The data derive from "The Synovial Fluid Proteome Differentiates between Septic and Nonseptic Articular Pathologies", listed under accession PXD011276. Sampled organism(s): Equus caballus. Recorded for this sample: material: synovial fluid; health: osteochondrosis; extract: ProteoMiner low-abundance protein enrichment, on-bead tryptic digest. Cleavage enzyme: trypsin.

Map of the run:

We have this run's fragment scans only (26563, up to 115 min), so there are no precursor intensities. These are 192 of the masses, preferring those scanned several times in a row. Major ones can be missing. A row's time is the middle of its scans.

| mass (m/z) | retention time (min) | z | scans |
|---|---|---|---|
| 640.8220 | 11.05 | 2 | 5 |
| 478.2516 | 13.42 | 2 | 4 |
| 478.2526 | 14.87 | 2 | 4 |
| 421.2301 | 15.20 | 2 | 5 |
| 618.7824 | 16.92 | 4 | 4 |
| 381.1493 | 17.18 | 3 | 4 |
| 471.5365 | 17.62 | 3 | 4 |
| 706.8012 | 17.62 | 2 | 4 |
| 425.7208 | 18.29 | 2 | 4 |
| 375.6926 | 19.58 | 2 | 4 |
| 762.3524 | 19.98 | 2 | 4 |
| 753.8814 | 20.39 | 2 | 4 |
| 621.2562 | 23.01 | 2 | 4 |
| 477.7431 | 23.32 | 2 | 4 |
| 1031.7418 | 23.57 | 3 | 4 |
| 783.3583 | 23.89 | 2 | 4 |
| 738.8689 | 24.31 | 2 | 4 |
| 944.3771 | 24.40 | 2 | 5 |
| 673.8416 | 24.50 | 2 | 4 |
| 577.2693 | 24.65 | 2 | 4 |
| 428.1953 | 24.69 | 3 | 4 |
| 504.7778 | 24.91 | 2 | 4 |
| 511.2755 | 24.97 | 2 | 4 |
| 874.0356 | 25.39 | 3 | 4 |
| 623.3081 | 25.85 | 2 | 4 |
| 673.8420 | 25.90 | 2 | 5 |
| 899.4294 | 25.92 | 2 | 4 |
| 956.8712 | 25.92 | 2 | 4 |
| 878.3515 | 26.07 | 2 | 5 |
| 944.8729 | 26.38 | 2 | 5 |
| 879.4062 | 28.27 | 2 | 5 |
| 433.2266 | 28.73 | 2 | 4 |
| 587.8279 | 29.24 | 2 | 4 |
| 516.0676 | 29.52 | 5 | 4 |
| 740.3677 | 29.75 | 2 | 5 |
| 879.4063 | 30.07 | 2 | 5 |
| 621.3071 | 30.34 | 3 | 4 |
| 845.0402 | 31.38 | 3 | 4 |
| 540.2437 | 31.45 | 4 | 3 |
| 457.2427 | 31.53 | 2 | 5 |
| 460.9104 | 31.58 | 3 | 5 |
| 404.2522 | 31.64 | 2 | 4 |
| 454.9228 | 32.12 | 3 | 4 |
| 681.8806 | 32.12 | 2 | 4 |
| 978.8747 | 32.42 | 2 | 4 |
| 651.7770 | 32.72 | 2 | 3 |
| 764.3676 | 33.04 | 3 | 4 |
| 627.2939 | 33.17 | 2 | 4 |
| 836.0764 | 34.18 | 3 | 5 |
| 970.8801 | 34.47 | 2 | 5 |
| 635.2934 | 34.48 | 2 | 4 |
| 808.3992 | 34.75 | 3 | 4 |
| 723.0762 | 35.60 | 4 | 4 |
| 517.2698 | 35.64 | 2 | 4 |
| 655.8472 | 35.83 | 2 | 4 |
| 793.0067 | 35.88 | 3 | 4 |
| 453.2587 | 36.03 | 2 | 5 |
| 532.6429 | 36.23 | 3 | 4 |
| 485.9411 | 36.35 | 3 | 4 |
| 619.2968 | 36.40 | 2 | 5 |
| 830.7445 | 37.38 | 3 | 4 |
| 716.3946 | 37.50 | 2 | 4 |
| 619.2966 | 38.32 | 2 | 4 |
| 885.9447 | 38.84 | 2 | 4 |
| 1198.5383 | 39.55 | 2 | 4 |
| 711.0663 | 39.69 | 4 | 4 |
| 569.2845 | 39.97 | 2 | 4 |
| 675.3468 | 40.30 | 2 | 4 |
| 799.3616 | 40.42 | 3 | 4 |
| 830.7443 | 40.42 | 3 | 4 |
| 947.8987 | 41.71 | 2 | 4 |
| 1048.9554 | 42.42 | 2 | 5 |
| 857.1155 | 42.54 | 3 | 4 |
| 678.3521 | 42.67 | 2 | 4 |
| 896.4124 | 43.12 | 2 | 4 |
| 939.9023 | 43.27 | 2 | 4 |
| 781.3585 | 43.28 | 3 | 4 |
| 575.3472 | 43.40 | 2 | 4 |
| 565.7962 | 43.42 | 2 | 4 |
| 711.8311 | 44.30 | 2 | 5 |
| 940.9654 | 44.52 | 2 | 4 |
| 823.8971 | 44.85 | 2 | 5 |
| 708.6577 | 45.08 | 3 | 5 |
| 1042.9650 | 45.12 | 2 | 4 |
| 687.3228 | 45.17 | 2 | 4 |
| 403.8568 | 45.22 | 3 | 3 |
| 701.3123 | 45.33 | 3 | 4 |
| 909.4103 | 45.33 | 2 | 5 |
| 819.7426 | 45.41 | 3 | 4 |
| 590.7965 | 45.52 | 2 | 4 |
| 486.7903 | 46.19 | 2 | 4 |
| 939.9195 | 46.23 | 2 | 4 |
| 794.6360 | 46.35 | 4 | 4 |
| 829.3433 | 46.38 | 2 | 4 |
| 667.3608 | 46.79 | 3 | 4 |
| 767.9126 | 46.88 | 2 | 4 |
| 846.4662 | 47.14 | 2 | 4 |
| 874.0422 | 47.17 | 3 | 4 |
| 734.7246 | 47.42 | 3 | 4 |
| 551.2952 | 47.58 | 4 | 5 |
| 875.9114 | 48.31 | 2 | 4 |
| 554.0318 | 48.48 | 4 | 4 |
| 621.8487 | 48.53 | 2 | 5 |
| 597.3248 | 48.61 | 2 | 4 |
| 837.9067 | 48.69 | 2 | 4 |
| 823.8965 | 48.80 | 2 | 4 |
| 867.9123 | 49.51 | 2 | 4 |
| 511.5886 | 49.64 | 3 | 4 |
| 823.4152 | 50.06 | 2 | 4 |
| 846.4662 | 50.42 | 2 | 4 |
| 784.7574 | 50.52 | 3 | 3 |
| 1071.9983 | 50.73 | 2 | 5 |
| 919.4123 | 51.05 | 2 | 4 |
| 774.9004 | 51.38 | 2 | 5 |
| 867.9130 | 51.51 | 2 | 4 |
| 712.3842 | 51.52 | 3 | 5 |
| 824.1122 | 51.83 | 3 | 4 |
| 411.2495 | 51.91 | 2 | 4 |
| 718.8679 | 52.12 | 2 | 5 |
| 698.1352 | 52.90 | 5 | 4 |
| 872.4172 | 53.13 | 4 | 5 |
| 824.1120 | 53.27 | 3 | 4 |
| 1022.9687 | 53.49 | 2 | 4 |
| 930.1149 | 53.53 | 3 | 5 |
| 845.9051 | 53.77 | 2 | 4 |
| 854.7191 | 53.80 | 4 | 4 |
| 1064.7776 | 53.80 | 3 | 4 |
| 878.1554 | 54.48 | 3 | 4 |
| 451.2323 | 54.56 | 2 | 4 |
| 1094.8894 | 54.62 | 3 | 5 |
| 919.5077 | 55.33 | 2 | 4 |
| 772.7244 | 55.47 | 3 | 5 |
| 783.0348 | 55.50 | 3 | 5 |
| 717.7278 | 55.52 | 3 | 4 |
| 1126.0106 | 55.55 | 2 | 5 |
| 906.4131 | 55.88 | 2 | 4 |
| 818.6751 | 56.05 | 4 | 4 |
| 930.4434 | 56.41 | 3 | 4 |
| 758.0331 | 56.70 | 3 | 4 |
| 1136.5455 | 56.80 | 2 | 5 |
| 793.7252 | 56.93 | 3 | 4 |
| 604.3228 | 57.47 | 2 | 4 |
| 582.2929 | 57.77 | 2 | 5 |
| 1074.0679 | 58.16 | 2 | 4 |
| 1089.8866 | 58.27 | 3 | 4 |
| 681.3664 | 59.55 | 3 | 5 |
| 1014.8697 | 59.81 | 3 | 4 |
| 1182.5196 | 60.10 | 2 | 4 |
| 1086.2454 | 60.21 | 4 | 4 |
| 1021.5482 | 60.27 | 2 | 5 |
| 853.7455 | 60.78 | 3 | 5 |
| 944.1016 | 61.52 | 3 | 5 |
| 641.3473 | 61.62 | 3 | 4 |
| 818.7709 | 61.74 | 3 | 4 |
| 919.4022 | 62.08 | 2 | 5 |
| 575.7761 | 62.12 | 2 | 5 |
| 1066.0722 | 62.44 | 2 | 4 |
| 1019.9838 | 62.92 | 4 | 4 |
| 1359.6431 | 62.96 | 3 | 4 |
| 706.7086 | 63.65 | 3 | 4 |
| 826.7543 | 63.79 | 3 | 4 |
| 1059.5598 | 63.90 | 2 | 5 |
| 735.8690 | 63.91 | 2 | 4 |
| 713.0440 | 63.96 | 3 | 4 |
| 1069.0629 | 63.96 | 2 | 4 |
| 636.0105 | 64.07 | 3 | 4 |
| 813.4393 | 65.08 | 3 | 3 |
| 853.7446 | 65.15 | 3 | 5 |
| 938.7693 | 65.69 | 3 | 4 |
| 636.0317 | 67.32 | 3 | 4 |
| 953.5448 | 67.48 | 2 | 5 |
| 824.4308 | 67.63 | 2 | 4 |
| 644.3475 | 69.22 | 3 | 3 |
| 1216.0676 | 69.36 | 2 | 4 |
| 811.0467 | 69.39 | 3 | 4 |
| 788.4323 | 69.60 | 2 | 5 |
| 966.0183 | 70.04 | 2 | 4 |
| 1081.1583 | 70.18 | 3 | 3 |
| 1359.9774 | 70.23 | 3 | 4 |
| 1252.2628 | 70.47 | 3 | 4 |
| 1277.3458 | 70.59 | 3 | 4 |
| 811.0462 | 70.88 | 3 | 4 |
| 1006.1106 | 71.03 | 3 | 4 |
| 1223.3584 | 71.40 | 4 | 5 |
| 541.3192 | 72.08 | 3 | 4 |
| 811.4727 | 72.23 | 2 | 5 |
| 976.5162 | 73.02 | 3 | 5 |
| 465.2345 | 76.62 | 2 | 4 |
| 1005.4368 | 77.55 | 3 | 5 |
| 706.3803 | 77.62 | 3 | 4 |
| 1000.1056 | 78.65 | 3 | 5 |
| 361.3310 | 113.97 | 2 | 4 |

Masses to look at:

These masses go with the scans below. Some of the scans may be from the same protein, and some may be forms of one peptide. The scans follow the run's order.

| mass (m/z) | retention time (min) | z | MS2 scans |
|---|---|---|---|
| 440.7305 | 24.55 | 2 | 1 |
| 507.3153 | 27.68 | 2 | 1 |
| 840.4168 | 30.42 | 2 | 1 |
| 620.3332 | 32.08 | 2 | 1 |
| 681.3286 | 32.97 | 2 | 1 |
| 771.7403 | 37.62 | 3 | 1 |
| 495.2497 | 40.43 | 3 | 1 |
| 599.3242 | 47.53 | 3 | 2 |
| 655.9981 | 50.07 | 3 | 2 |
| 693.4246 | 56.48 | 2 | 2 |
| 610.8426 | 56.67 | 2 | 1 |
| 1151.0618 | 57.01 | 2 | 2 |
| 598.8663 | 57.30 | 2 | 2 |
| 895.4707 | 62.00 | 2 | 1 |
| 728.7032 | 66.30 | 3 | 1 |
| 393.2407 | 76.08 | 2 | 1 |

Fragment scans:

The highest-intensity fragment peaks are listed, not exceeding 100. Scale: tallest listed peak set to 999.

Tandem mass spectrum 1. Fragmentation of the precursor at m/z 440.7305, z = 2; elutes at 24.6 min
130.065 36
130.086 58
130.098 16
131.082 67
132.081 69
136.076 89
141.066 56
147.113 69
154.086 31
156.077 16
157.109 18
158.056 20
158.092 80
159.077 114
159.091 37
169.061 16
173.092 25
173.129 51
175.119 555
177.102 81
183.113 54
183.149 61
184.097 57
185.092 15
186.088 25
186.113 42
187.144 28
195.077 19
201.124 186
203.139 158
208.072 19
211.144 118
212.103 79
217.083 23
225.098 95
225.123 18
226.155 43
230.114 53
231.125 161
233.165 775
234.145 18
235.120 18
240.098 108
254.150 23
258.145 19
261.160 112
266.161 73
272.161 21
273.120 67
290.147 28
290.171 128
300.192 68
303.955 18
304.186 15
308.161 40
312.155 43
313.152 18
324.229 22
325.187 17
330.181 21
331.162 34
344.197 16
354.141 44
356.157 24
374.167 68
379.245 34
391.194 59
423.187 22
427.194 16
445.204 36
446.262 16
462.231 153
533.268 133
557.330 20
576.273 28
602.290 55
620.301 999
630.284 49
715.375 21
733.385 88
What each peak is: 175.119 is y1+ +R | 290.147 is y2+ +D | 391.194 is y3+ +T | 462.231 is y4+ +A | 533.268 is y5+ +A | 620.301 is y6+ +S | 733.385 is y7+ +L | 261.160 is b2+ +FL | 157.109 is y1-H2O+ | 158.092 is y1-NH3+ | 273.120 is y2-NH3+ | 374.167 is y3-NH3+ | 445.204 is y4-NH3+ | 602.290 is y6-H2O+ | 715.375 is y7-H2O+ | 330.181 is b3-H2O+ | 233.165 is a2+ | 131.082 is int(SA-CO) | 141.066 is int(SA-H2O) | 159.077 is int(SA) | 173.092 is int(AT) | 173.129 is int(LS-CO) | 183.113 is int(LS-H2O) | 201.124 is int(LS) | 212.103 is int(SAA-H2O) | 217.083 is int(TD) | 230.114 is int(SAA) | 254.150 is int(LSA-H2O) | 272.161 is int(LSA) | 331.162 is int(SAAT)
Call: FLSAATDR
Confidence: 99%

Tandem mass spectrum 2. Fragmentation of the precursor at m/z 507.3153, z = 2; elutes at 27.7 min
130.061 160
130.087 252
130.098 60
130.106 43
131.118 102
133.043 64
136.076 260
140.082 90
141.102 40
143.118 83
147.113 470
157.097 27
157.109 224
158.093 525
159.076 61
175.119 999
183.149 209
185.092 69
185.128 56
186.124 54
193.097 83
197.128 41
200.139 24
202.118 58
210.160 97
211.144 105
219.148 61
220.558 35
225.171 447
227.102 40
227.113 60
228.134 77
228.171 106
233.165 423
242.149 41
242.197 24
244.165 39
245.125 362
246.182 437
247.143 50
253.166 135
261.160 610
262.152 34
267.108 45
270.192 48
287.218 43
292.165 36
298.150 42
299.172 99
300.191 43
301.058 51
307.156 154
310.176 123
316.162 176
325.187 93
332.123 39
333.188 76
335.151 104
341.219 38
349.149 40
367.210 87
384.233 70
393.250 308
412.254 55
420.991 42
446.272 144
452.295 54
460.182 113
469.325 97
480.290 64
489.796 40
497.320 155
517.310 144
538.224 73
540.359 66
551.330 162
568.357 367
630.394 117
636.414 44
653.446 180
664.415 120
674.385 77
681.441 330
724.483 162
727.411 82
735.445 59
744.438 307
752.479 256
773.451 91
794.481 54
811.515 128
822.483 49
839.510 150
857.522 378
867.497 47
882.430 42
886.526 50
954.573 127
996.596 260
What each peak is: 175.119 is y1+ +R | 262.152 is y2+ +S | 333.188 is y3+ +A | 446.272 is y4+ +L | 517.310 is y5+ +A | 744.438 is y8+ +GLG | 857.522 is y9+ +L | 270.192 is b2+ +RL | 497.320 is b5+ +GLG | 568.357 is b6+ +A | 681.441 is b7+ +L | 752.479 is b8+ +A | 839.510 is b9+ +S | 157.109 is y1-H2O+ | 158.093 is y1-NH3+ | 245.125 is y2-NH3+ | 316.162 is y3-NH3+ | 727.411 is y8-NH3+ | 253.166 is b2-NH3+ | 480.290 is b5-NH3+ | 551.330 is b6-NH3+ | 664.415 is b7-NH3+ | 735.445 is b8-NH3+ | 822.483 is b9-NH3+ | 242.197 is a2+ | 469.325 is a5+ | 540.359 is a6+ | 653.446 is a7+ | 724.483 is a8+ | 811.515 is a9+ | 228.134 is int(GLG) | 242.149 is int(LGA) | 299.172 is int(GLGA) | 341.219 is int(LGLG)
Call: RLGLGALASR
Confidence: 55%
Also possible: RLGLGAALSR (15%); RLGGLAALSR (5%)
The peaks leave doubt about the order of one residue pair.

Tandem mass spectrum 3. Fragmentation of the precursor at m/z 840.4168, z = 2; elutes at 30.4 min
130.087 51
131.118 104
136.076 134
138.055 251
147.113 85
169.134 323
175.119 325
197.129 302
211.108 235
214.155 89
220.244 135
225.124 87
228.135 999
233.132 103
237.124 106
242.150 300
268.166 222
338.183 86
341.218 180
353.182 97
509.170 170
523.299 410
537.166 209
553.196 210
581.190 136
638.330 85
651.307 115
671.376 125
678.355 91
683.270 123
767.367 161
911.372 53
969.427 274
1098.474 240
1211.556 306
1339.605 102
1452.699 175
What each peak is: 175.119 is y1+ +R | 338.183 is y2+ +Y | 523.299 is y4+ +GK | 638.330 is y5+ +D | 767.367 is y6+ +E | 969.427 is y8+ +SD | 1098.474 is y9+ +E | 1211.556 is y10+ +L | 1339.605 is y11+ +Q | 1452.699 is y12+ +L | 228.135 is b2+ +VQ | 341.218 is b3+ +L | 211.108 is b2-NH3+ | 214.155 is int(QL-CO) | 242.150 is int(QL) | 136.076 is immonium Y
Call: VQLQLESDEDGKYR
Confidence: 99%

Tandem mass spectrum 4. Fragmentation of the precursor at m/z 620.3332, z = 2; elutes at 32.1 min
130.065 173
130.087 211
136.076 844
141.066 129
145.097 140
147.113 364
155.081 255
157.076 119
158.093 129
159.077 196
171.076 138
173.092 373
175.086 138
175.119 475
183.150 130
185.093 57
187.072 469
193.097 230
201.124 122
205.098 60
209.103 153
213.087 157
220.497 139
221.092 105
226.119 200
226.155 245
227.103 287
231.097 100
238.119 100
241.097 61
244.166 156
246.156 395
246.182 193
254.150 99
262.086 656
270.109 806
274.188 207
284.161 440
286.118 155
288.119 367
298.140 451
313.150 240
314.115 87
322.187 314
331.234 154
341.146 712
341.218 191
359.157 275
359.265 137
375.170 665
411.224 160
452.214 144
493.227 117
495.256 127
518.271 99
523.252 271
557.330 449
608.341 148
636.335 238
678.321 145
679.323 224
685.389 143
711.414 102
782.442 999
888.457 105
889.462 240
What each peak is: 147.113 is y1+ +K | 331.234 is y3+ +AL | 557.330 is y5+ +PE | 685.389 is y7+ +GA | 782.442 is y8+ +P | 187.072 is b2+ +GE | 288.119 is b3+ +T | 359.157 is b4+ +A | 130.087 is y1-NH3+ | 270.109 is b3-H2O+ | 341.146 is b4-H2O+ | 159.077 is a2+ | 226.119 is int(PGA) | 254.150 is int(VPG) | 298.140 is int(APE) | 411.224 is int(PEAL) | 452.214 is int(PGAPE) | 523.252 is int(PGAPEA)
Call: GETAVPGAPEALK
Confidence: 99%

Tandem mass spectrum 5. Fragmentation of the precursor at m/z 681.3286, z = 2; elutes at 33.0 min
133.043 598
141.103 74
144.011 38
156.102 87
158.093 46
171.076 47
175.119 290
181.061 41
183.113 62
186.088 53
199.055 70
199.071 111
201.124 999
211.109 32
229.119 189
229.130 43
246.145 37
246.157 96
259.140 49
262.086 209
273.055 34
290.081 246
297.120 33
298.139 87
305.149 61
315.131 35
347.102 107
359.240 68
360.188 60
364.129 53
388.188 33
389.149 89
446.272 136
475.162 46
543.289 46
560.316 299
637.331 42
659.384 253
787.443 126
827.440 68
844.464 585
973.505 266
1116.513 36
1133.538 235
What each peak is: 175.119 is y1+ +R | 246.157 is y2+ +A | 359.240 is y3+ +L | 446.272 is y4+ +S | 560.316 is y5+ +N | 659.384 is y6+ +V | 787.443 is y7+ +Q | 844.464 is y8+ +G | 973.505 is y9+ +E | 1133.538 is y10+ +C[Carbamidomethyl] | 229.119 is b2+ +DI | 389.149 is b3+ +C[Carbamidomethyl] | 158.093 is y1-NH3+ | 229.130 is y2-NH3+ | 543.289 is y5-NH3+ | 827.440 is y8-NH3+ | 211.109 is b2-H2O+ | 201.124 is a2+ | 186.088 is int(GQ) | 262.086 is int(C[Carbamidomethyl]E-CO) | 290.081 is int(C[Carbamidomethyl]E) | 297.120 is int(EGQ-H2O) | 315.131 is int(EGQ) | 347.102 is int(C[Carbamidomethyl]EG) | 475.162 is int(C[Carbamidomethyl]EGQ) | 133.043 is immonium C(cam)
Call: DIC[Carbamidomethyl]EGQVNSLAR
Confidence: 99%

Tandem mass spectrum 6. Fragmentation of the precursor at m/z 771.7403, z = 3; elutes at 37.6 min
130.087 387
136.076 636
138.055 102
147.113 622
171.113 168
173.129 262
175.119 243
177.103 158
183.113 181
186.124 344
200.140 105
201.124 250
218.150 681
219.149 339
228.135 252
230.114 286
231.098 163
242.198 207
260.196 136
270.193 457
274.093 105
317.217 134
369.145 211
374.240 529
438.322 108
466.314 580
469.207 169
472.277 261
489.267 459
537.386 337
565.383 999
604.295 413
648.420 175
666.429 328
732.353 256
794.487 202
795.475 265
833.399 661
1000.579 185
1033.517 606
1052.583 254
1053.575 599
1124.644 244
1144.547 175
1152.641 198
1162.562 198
What each peak is: 147.113 is y1+ +K | 218.150 is y2+ +A | 317.217 is y3+ +V | 374.240 is y4+ +G | 489.267 is y5+ +D | 604.295 is y6+ +D | 732.353 is y7+ +Q | 833.399 is y8+ +T | 1033.517 is y10+ +SL | 270.193 is b2+ +RI | 466.314 is b4+ +PV | 565.383 is b5+ +V | 666.429 is b6+ +T | 794.487 is b7+ +Q | 1053.575 is b10+ +GSN[Deamidated] | 1152.641 is b11+ +V | 130.087 is y1-NH3+ | 200.140 is y2-H2O+ | 201.124 is y2-NH3+ | 1144.547 is y11-NH3+ | 175.119 is b3-H2O++ | 648.420 is b6-H2O+ | 242.198 is a2+ | 438.322 is a4+ | 537.386 is a5+ | 1124.644 is a11+ | 171.113 is int(VA) | 228.135 is int(VQ) | 230.114 is int(TQ)
Call: RIPVVTQGSN[Deamidated]VQSLTQDDGVAK
Confidence: 70%
Also possible: RIPVVTQ[Deamidated]GSNVQSLTQDDGVAK (15%); RIPVVTQGSNVQ[Deamidated]SLTQDDGVAK (5%)
Too few site-determining ions to place the modification firmly.

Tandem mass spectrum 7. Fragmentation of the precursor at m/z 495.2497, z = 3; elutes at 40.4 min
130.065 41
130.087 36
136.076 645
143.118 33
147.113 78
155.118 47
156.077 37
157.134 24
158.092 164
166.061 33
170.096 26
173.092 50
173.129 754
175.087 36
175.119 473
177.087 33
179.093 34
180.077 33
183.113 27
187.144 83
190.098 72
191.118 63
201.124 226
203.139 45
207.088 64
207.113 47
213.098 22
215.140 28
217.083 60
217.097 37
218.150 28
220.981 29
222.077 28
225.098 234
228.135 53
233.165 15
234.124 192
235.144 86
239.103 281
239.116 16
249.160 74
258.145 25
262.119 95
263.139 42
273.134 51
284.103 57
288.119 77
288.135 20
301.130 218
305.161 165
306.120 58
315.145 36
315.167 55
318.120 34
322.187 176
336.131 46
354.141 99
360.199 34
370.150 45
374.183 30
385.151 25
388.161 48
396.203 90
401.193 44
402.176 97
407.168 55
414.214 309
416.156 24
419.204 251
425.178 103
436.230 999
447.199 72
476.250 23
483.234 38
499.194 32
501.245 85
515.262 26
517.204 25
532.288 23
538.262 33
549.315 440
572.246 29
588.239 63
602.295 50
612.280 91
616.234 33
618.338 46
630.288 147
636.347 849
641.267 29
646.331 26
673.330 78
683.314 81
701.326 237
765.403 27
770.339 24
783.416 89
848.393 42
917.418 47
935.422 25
What each peak is: 175.119 is y1+ +R | 322.187 is y2+ +F | 436.230 is y3+ +N | 549.315 is y4+ +I | 636.347 is y5+ +S | 783.416 is y6+ +F | 414.214 is b3+ +LYH | 501.245 is b4+ +S | 630.288 is b5+ +E | 701.326 is b6+ +A | 848.393 is b7+ +F | 935.422 is b8+ +S | 158.092 is y1-NH3+ | 305.161 is y2-NH3+ | 419.204 is y3-NH3+ | 532.288 is y4-NH3+ | 618.338 is y5-H2O+ | 765.403 is y6-H2O+ | 396.203 is b3-H2O+ | 483.234 is b4-H2O+ | 612.280 is b5-H2O+ | 683.314 is b6-H2O+ | 917.418 is b8-H2O+ | 249.160 is a2+ | 602.295 is a5+ | 673.330 is a6+ | 173.129 is int(SI-CO) | 183.113 is int(SI-H2O) | 201.124 is int(SI) | 207.088 is int(HS-H2O) | 217.083 is int(SE) | 225.098 is int(HS) | 228.135 is int(IN) | 234.124 is int(NF-CO) | 262.119 is int(NF) | 273.134 is int(YH-CO) | 288.119 is int(SEA) | 301.130 is int(YH) | 315.167 is int(SIN) | 336.131 is int(HSE-H2O) | 354.141 is int(HSE) | 370.150 is int(YHS-H2O) | 388.161 is int(YHS) | 425.178 is int(HSEA) | 517.204 is int(YHSE) | 136.076 is immonium Y
Call: LYHSEAFSINFR
Confidence: 99%

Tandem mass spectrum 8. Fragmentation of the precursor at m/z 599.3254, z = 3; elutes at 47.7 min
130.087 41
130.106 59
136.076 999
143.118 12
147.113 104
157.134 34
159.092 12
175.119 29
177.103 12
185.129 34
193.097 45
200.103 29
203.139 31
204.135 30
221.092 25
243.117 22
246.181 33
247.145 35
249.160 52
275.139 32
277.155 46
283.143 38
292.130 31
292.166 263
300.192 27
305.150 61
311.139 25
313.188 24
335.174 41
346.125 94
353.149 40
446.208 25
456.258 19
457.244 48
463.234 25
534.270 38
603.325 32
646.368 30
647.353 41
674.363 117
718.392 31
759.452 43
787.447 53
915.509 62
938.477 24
What each peak is: 147.113 is y1+ +K | 204.135 is y2+ +G | 335.174 is y3+ +M | 463.234 is y4+ +Q | 534.270 is y5+ +A | 647.353 is y6+ +L | 718.392 is y7+ +A | 938.477 is y9+ +GY | 603.325 is b5+ | 674.363 is b6+ +A | 787.447 is b7+ +I | 915.509 is b9+ +AG | 130.087 is y1-NH3+ | 446.208 is y4-NH3+ | 646.368 is a6+ | 759.452 is a7+ | 157.134 is int(AI-CO) | 185.129 is int(AI) | 193.097 is int(GY-CO) | 200.103 is int(AQ) | 221.092 is int(GY) | 292.130 is int(AGY) | 313.188 is int(LAQ) | 136.076 is immonium Y
Call: RPYSVAIAGYALAQMGK
Confidence: 99%

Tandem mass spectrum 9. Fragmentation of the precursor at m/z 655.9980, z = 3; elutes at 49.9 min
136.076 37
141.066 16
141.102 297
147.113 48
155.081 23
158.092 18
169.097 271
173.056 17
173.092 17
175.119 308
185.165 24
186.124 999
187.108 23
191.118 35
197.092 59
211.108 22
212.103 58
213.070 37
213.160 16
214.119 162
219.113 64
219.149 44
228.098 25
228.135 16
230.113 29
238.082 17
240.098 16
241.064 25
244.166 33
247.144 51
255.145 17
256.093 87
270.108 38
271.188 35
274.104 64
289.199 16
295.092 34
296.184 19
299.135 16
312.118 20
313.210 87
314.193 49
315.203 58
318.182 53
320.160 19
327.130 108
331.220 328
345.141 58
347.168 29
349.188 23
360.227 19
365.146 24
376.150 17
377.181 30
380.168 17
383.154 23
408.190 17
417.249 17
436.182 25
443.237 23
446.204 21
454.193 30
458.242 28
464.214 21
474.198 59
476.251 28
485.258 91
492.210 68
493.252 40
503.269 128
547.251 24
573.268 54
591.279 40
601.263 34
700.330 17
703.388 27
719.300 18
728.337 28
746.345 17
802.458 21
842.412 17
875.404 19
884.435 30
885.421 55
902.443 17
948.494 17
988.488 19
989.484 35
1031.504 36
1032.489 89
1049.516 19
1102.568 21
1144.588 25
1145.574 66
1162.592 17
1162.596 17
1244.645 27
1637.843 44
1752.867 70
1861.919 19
What each peak is: 175.119 is y1+ +R | 331.220 is y2+ +R | 503.269 is y4+ +GD | 902.443 is y8+ | 1049.516 is y9+ +F | 1162.596 is y10+ +I | 1637.843 is y15+ | 1752.867 is y16+ +D | 214.119 is b2+ +NV | 158.092 is y1-NH3+ | 313.210 is y2-H2O+ | 314.193 is y2-NH3+ | 485.258 is y4-H2O+ | 728.337 is y6-H2O+ | 884.435 is y8-H2O+ | 885.421 is y8-NH3+ | 1031.504 is y9-H2O+ | 1032.489 is y9-NH3+ | 1144.588 is y10-H2O+ | 1145.574 is y10-NH3+ | 1244.645 is y11-NH3+ | 197.092 is b2-NH3+ | 312.118 is b3-NH3+ | 186.124 is a2+ | 155.081 is int(TA-H2O) | 173.056 is int(DG) | 173.092 is int(TA) | 185.165 is int(VI-CO) | 191.118 is int(AF-CO) | 212.103 is int(GTA-H2O) | 213.160 is int(VI) | 219.113 is int(AF) | 219.149 is int(FV-CO) | 228.135 is int(VQ) | 230.113 is int(GTA) | 247.144 is int(FV) | 256.093 is int(DGT-H2O) | 274.104 is int(DGT) | 318.182 is int(AFV) | 320.160 is int(TAF) | 345.141 is int(DGTA) | 360.227 is int(FVI) | 377.181 is int(GTAF) | 417.249 is int(VIFG)
Call: NVDGTAFVIFGVQDGDRR
Confidence: 99%

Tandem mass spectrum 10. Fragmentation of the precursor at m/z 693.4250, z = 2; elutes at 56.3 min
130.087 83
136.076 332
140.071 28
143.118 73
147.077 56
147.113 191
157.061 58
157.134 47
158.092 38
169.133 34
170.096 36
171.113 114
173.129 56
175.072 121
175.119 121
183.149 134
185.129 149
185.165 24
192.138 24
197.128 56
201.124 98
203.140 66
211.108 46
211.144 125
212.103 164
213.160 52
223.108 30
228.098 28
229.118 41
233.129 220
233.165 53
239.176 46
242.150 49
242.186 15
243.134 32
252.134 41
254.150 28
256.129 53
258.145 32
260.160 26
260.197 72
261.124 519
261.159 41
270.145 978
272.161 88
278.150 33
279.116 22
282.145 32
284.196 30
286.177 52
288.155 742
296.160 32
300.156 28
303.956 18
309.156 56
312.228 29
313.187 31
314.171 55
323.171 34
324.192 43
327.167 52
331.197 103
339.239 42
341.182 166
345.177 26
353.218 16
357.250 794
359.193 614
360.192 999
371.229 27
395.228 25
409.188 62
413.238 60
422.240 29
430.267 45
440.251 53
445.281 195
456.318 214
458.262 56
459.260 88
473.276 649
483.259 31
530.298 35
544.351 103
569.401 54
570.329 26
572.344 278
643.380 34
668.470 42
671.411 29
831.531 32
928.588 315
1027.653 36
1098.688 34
What each peak is: 147.113 is y1+ +K | 260.197 is y2+ +L | 357.250 is y3+ +P | 456.318 is y4+ +V | 569.401 is y5+ +I | 668.470 is y6+ +V | 831.531 is y7+ +Y | 928.588 is y8+ +P | 1027.653 is y9+ +V | 1098.688 is y10+ +A | 175.072 is b2+ +SS | 288.155 is b3+ +L | 359.193 is b4+ +A | 458.262 is b5+ +V | 130.087 is y1-NH3+ | 242.186 is y2-H2O+ | 339.239 is y3-H2O+ | 157.061 is b2-H2O+ | 270.145 is b3-H2O+ | 341.182 is b4-H2O+ | 440.251 is b5-H2O+ | 147.077 is a2+ | 260.160 is a3+ | 331.197 is a4+ | 430.267 is a5+ | 143.118 is int(AV-CO) | 157.134 is int(LA-CO) | 169.133 is int(VP-CO) | 171.113 is int(AV) | 173.129 is int(SL-CO) | 183.149 is int(PL-CO) | 185.129 is int(LA) | 185.165 is int(VI-CO) | 197.128 is int(VP) | 201.124 is int(SL) | 211.144 is int(PL) | 213.160 is int(VI) | 233.129 is int(PY-CO) | 254.150 is int(SLA-H2O) | 261.124 is int(PY) | 272.161 is int(SLA) | 284.196 is int(LAV) | 312.228 is int(VIV) | 360.192 is int(VPY) | 371.229 is int(SLAV) | 459.260 is int(VPYV) | 473.276 is int(PYVI) | 572.344 is int(PYVIV) | 136.076 is immonium Y
Call: SSLAVPYVIVPLK
Confidence: 99%

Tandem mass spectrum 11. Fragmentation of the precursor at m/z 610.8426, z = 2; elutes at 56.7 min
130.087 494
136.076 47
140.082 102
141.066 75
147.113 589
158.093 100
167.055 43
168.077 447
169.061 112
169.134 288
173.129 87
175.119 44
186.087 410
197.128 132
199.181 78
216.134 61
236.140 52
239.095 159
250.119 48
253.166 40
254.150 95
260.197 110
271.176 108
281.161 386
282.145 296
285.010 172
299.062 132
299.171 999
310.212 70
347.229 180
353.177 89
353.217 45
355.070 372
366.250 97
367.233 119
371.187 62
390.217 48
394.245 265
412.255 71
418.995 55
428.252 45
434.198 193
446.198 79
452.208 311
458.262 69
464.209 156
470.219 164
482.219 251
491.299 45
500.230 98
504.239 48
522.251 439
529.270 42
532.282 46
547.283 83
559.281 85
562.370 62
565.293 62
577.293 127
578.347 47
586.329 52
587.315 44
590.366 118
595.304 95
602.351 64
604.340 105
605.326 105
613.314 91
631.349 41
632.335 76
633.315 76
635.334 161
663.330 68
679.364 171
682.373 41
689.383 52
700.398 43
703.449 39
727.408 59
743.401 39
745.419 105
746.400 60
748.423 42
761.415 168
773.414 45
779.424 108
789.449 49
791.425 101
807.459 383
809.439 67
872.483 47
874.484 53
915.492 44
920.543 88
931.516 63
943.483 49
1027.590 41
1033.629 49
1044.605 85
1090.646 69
What each peak is: 147.113 is y1+ +K | 260.197 is y2+ +L | 347.229 is y3+ +S | 500.230 is y4+ +E[Cation:Al] | 613.314 is y5+ +L | 809.439 is y7+ +PV | 186.087 is b2+ +QG | 299.171 is b3+ +L | 412.255 is b4+ +L | 130.087 is y1-NH3+ | 482.219 is y4-H2O+ | 595.304 is y5-H2O+ | 791.425 is y7-H2O+ | 168.077 is b2-H2O+ | 169.061 is b2-NH3+ | 281.161 is b3-H2O+ | 282.145 is b3-NH3+ | 394.245 is b4-H2O+ | 491.299 is b5-H2O+ | 590.366 is b6-H2O+ | 703.449 is b7-H2O+ | 943.483 is b9-H2O+ | 158.093 is a2+ | 271.176 is a3+ | 169.134 is int(PV-CO) | 197.128 is int(PV) | 310.212 is int(LPV) | 663.330 is int(PVLE[Cation:Al]SL)
Call: QGLLPVLESLK with an aluminium ion in place of three protons (+23.958 Da); the site is not settled
Confidence: 90%

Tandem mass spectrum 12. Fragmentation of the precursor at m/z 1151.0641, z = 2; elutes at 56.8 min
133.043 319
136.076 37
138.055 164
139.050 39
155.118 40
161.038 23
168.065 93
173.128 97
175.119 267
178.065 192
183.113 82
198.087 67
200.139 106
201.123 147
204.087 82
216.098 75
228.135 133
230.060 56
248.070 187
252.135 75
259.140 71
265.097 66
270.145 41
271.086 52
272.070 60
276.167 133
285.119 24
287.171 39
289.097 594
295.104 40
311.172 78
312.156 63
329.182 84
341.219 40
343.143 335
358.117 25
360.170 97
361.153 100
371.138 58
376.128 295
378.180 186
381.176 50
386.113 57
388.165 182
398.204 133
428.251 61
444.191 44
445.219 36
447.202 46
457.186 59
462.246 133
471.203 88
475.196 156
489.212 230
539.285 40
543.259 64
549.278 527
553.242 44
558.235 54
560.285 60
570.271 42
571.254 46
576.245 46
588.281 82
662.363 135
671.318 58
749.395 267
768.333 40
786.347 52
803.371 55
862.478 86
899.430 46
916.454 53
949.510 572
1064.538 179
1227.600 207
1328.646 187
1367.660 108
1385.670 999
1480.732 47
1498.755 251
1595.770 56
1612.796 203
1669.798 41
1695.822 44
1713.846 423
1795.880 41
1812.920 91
What each peak is: 175.119 is y1+ +R | 276.167 is y2+ +T | 462.246 is y3+ +W | 549.278 is y4+ +S | 662.363 is y5+ +I | 749.395 is y6+ +S | 862.478 is y7+ +L | 949.510 is y8+ +S | 1064.538 is y9+ +D | 1227.600 is y10+ +Y | 1328.646 is y11+ +T | 1385.670 is y12+ +G | 1498.755 is y13+ +L | 1612.796 is y14+ +N | 1713.846 is y15+ +T | 1812.920 is y16+ +V | 201.123 is b2+ +LS | 361.153 is b3+ +C[Carbamidomethyl] | 489.212 is b4+ +Q | 588.281 is b5+ +V | 803.371 is b7+ +TN | 916.454 is b8+ +L | 259.140 is y2-NH3+ | 445.219 is y3-NH3+ | 1367.660 is y12-H2O+ | 1480.732 is y13-H2O+ | 1595.770 is y14-NH3+ | 1695.822 is y15-H2O+ | 1795.880 is y16-NH3+ | 183.113 is b2-H2O+ | 343.143 is b3-H2O+ | 471.203 is b4-H2O+ | 570.271 is b5-H2O+ | 571.254 is b5-NH3+ | 671.318 is b6-H2O+ | 786.347 is b7-NH3+ | 899.430 is b8-NH3+ | 173.128 is a2+ | 560.285 is a5+ | 198.087 is int(TN-H2O) | 200.139 is int(QV-CO) | 216.098 is int(TN) | 228.135 is int(QV) | 230.060 is int(SC[Carbamidomethyl]-H2O) | 248.070 is int(SC[Carbamidomethyl]) | 289.097 is int(C[Carbamidomethyl]Q) | 311.172 is int(QVT-H2O) | 329.182 is int(QVT) | 358.117 is int(SC[Carbamidomethyl]Q-H2O) | 376.128 is int(SC[Carbamidomethyl]Q) | 388.165 is int(C[Carbamidomethyl]QV) | 428.251 is int(VTNL) | 475.196 is int(SC[Carbamidomethyl]QV) | 133.043 is immonium C(cam) | 136.076 is immonium Y
Call: LSC[Carbamidomethyl]QVTNLGTYDSLSISWTR
Confidence: 99%

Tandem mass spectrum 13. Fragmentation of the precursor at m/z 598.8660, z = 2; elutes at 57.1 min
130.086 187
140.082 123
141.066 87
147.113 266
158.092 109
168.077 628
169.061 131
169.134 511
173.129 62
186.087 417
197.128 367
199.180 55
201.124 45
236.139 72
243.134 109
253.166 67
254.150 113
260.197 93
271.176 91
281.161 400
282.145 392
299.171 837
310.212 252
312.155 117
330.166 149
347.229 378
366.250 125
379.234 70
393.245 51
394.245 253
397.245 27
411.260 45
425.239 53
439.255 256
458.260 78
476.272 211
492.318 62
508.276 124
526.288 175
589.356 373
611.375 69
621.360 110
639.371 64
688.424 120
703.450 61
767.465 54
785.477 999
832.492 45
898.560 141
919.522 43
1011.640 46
Compared with scan 11, this peptide measures about 23.95 Da lighter. Recurring here: that scan's b2+, b3+, y1+, y2+ and y3+. Shifted by that mass: scan 11's y4+ to 476.272, y5+ to 589.356, y7+ to 785.477.
What each peak is: 147.113 is y1+ +K | 260.197 is y2+ +L | 347.229 is y3+ +S | 476.272 is y4+ +E | 589.356 is y5+ +L | 688.424 is y6+ +V | 785.477 is y7+ +P | 393.245 is y7++ | 898.560 is y8+ +L | 1011.640 is y9+ +L | 186.087 is b2+ +QG | 299.171 is b3+ +L | 130.086 is y1-NH3+ | 458.260 is y4-H2O+ | 767.465 is y7-H2O+ | 168.077 is b2-H2O+ | 169.061 is b2-NH3+ | 281.161 is b3-H2O+ | 282.145 is b3-NH3+ | 394.245 is b4-H2O+ | 703.450 is b7-H2O+ | 832.492 is b8-H2O+ | 919.522 is b9-H2O+ | 158.092 is a2+ | 271.176 is a3+ | 169.134 is int(PV-CO) | 173.129 is int(SL-CO) | 197.128 is int(PV) | 201.124 is int(SL) | 243.134 is int(LE) | 310.212 is int(LPV) | 312.155 is int(LES-H2O) | 330.166 is int(LES) | 439.255 is int(PVLE) | 526.288 is int(PVLES) | 639.371 is int(PVLESL)
Call: QGLLPVLESLK
Confidence: 99%

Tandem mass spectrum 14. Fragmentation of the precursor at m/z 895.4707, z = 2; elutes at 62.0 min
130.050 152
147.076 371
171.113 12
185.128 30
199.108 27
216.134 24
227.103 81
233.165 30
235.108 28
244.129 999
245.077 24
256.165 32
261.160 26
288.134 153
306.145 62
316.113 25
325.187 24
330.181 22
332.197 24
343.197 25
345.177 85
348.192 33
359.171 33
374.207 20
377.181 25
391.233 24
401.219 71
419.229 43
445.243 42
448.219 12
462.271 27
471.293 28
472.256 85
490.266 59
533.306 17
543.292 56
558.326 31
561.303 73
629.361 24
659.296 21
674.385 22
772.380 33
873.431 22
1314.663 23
What each peak is: 147.076 is y1+ +Q | 244.129 is y2+ +P | 345.177 is y3+ +T | 306.145 is b3+ +ASF | 419.229 is b4+ +L | 490.266 is b5+ +A | 561.303 is b6+ +A | 674.385 is b7+ +I | 130.050 is y1-NH3+ | 227.103 is y2-NH3+ | 288.134 is b3-H2O+ | 401.219 is b4-H2O+ | 472.256 is b5-H2O+ | 543.292 is b6-H2O+ | 1314.663 is b13-H2O+ | 391.233 is a4+ | 462.271 is a5+ | 533.306 is a6+ | 171.113 is int(TP-CO) | 185.128 is int(LA) | 199.108 is int(TP) | 216.134 is int(SK) | 233.165 is int(FL-CO) | 235.108 is int(SF) | 245.077 is int(DE) | 256.165 is int(LAA) | 261.160 is int(FL) | 316.113 is int(DEA) | 325.187 is int(QLT-H2O) | 330.181 is int(SFL-H2O) | 332.197 is int(FLA) | 343.197 is int(QLT) | 348.192 is int(SFL) | 471.293 is int(KQLT)
Call: ASFLAAIDEASKQLTPQ
Confidence: 99%

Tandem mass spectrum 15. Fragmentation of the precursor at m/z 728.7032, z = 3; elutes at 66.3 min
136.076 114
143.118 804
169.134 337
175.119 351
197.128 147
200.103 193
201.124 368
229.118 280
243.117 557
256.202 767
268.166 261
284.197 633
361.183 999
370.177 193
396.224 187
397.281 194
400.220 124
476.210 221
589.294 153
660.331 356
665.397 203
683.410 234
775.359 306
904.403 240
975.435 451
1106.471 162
What each peak is: 175.119 is y1+ +R | 361.183 is y3+ +GE | 476.210 is y4+ +D | 589.294 is y5+ +I | 660.331 is y6+ +A | 775.359 is y7+ +D | 904.403 is y8+ +E | 975.435 is y9+ +A | 1106.471 is y10+ +M | 284.197 is b2+ +[Carbamidomethyl]-IL | 397.281 is b3+ +L | 683.410 is b6+ +QGT | 665.397 is b6-H2O+ | 143.118 is a1+ | 256.202 is a2+ | 169.134 is int(PV-CO) | 197.128 is int(PV) | 200.103 is int(AQ) | 201.124 is int(ID-CO) | 229.118 is int(ID) | 268.166 is int(PVA) | 396.224 is int(PVAQ) | 400.220 is int(LQGT)
Call: [Carbamidomethyl]-ILLQGTPVAQMAEDAIDGER
Confidence: 70%

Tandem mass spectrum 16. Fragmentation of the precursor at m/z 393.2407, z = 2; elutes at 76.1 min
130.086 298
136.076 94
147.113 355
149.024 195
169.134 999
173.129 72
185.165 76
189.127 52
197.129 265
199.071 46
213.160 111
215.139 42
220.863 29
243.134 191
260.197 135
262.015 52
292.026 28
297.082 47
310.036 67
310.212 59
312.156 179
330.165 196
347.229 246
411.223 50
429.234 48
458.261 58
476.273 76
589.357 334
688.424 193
Against scan 13, the neutral mass is about 411.25 Da lighter. Recurring here: scan 13's y1+, y2+, y3+, y4+, y5+ and y6+.
What each peak is: 147.113 is y1+ +K | 260.197 is y2+ +L | 347.229 is y3+ +S | 476.273 is y4+ +E | 589.357 is y5+ +L | 688.424 is y6+ +V | 197.129 is b2+ +PV | 310.212 is b3+ +L | 130.086 is y1-NH3+ | 458.261 is y4-H2O+ | 169.134 is a2+ | 185.165 is int(VL-CO) | 213.160 is int(VL) | 215.139 is int(LE-CO) | 243.134 is int(LE) | 312.156 is int(LES-H2O) | 330.165 is int(LES) | 429.234 is int(VLES)
Call: PVLESLK
Confidence: 99%

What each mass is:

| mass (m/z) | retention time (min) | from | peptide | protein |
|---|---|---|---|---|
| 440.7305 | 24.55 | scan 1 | FLSAATDR | Complement C3 (A0A9L0RG95) |
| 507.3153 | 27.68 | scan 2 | RLGLGALASR (uncertain) | - |
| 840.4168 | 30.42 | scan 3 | VQLQLESDEDGKYR | Lipid-binding serum glycoprotein N-terminal domain-containing protein (A0A9L0SGN5) |
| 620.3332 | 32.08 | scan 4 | GETAVPGAPEALK | PGP |
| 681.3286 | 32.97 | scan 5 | DIC[Carbamidomethyl]EGQVNSLAR | Complement C3 (A0A9L0RG95) |
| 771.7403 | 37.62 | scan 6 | RIPVVTQGSN[Deamidated]VQSLTQDDGVAK (site uncertain) | Complement C3 (A0A9L0RG95) |
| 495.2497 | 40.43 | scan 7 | LYHSEAFSINFR | Alpha-1-antiproteinase 2 (P38029) |
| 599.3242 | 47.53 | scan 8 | RPYSVAIAGYALAQMGK | Complement C3 (A0A9L0RG95) |
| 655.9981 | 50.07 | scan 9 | NVDGTAFVIFGVQDGDRR | Complement C3 (A0A9L0RG95) |
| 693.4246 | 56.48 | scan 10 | SSLAVPYVIVPLK | Complement C3 (A0A9L0RG95) |
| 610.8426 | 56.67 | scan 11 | QGLLPVLESLK, carrying an aluminium ion in place of three protons (+23.958 Da) at an undetermined site | APOA1 |
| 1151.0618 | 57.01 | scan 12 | LSC[Carbamidomethyl]QVTNLGTYDSLSISWTR | IGHM |
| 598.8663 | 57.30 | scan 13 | QGLLPVLESLK | APOA1 |
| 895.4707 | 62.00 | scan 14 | ASFLAAIDEASKQLTPQ | APOA1 |
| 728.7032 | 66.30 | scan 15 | [Carbamidomethyl]-ILLQGTPVAQMAEDAIDGER (uncertain) | Complement C3 (A0A9L0RG95), if the peptide is right |
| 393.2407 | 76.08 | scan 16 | PVLESLK | APOA1 |

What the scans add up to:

- Scans 1, 5, 6, 8, 9 and 10: 6 peptides of Complement C3 (C3, A0A9L0RG95). These scans cover residues 337-354, 459-480, 965-977, 1229-1240, 1258-1274 and 1283-1290 of its 1736 residues. Scan 15 may belong here too.
- Scans 11, 13, 14 and 16: 3 peptides of Apolipoprotein A-I (APOA1, A0A9L0RR06). These scans cover residues 224-251 of its 251 residues.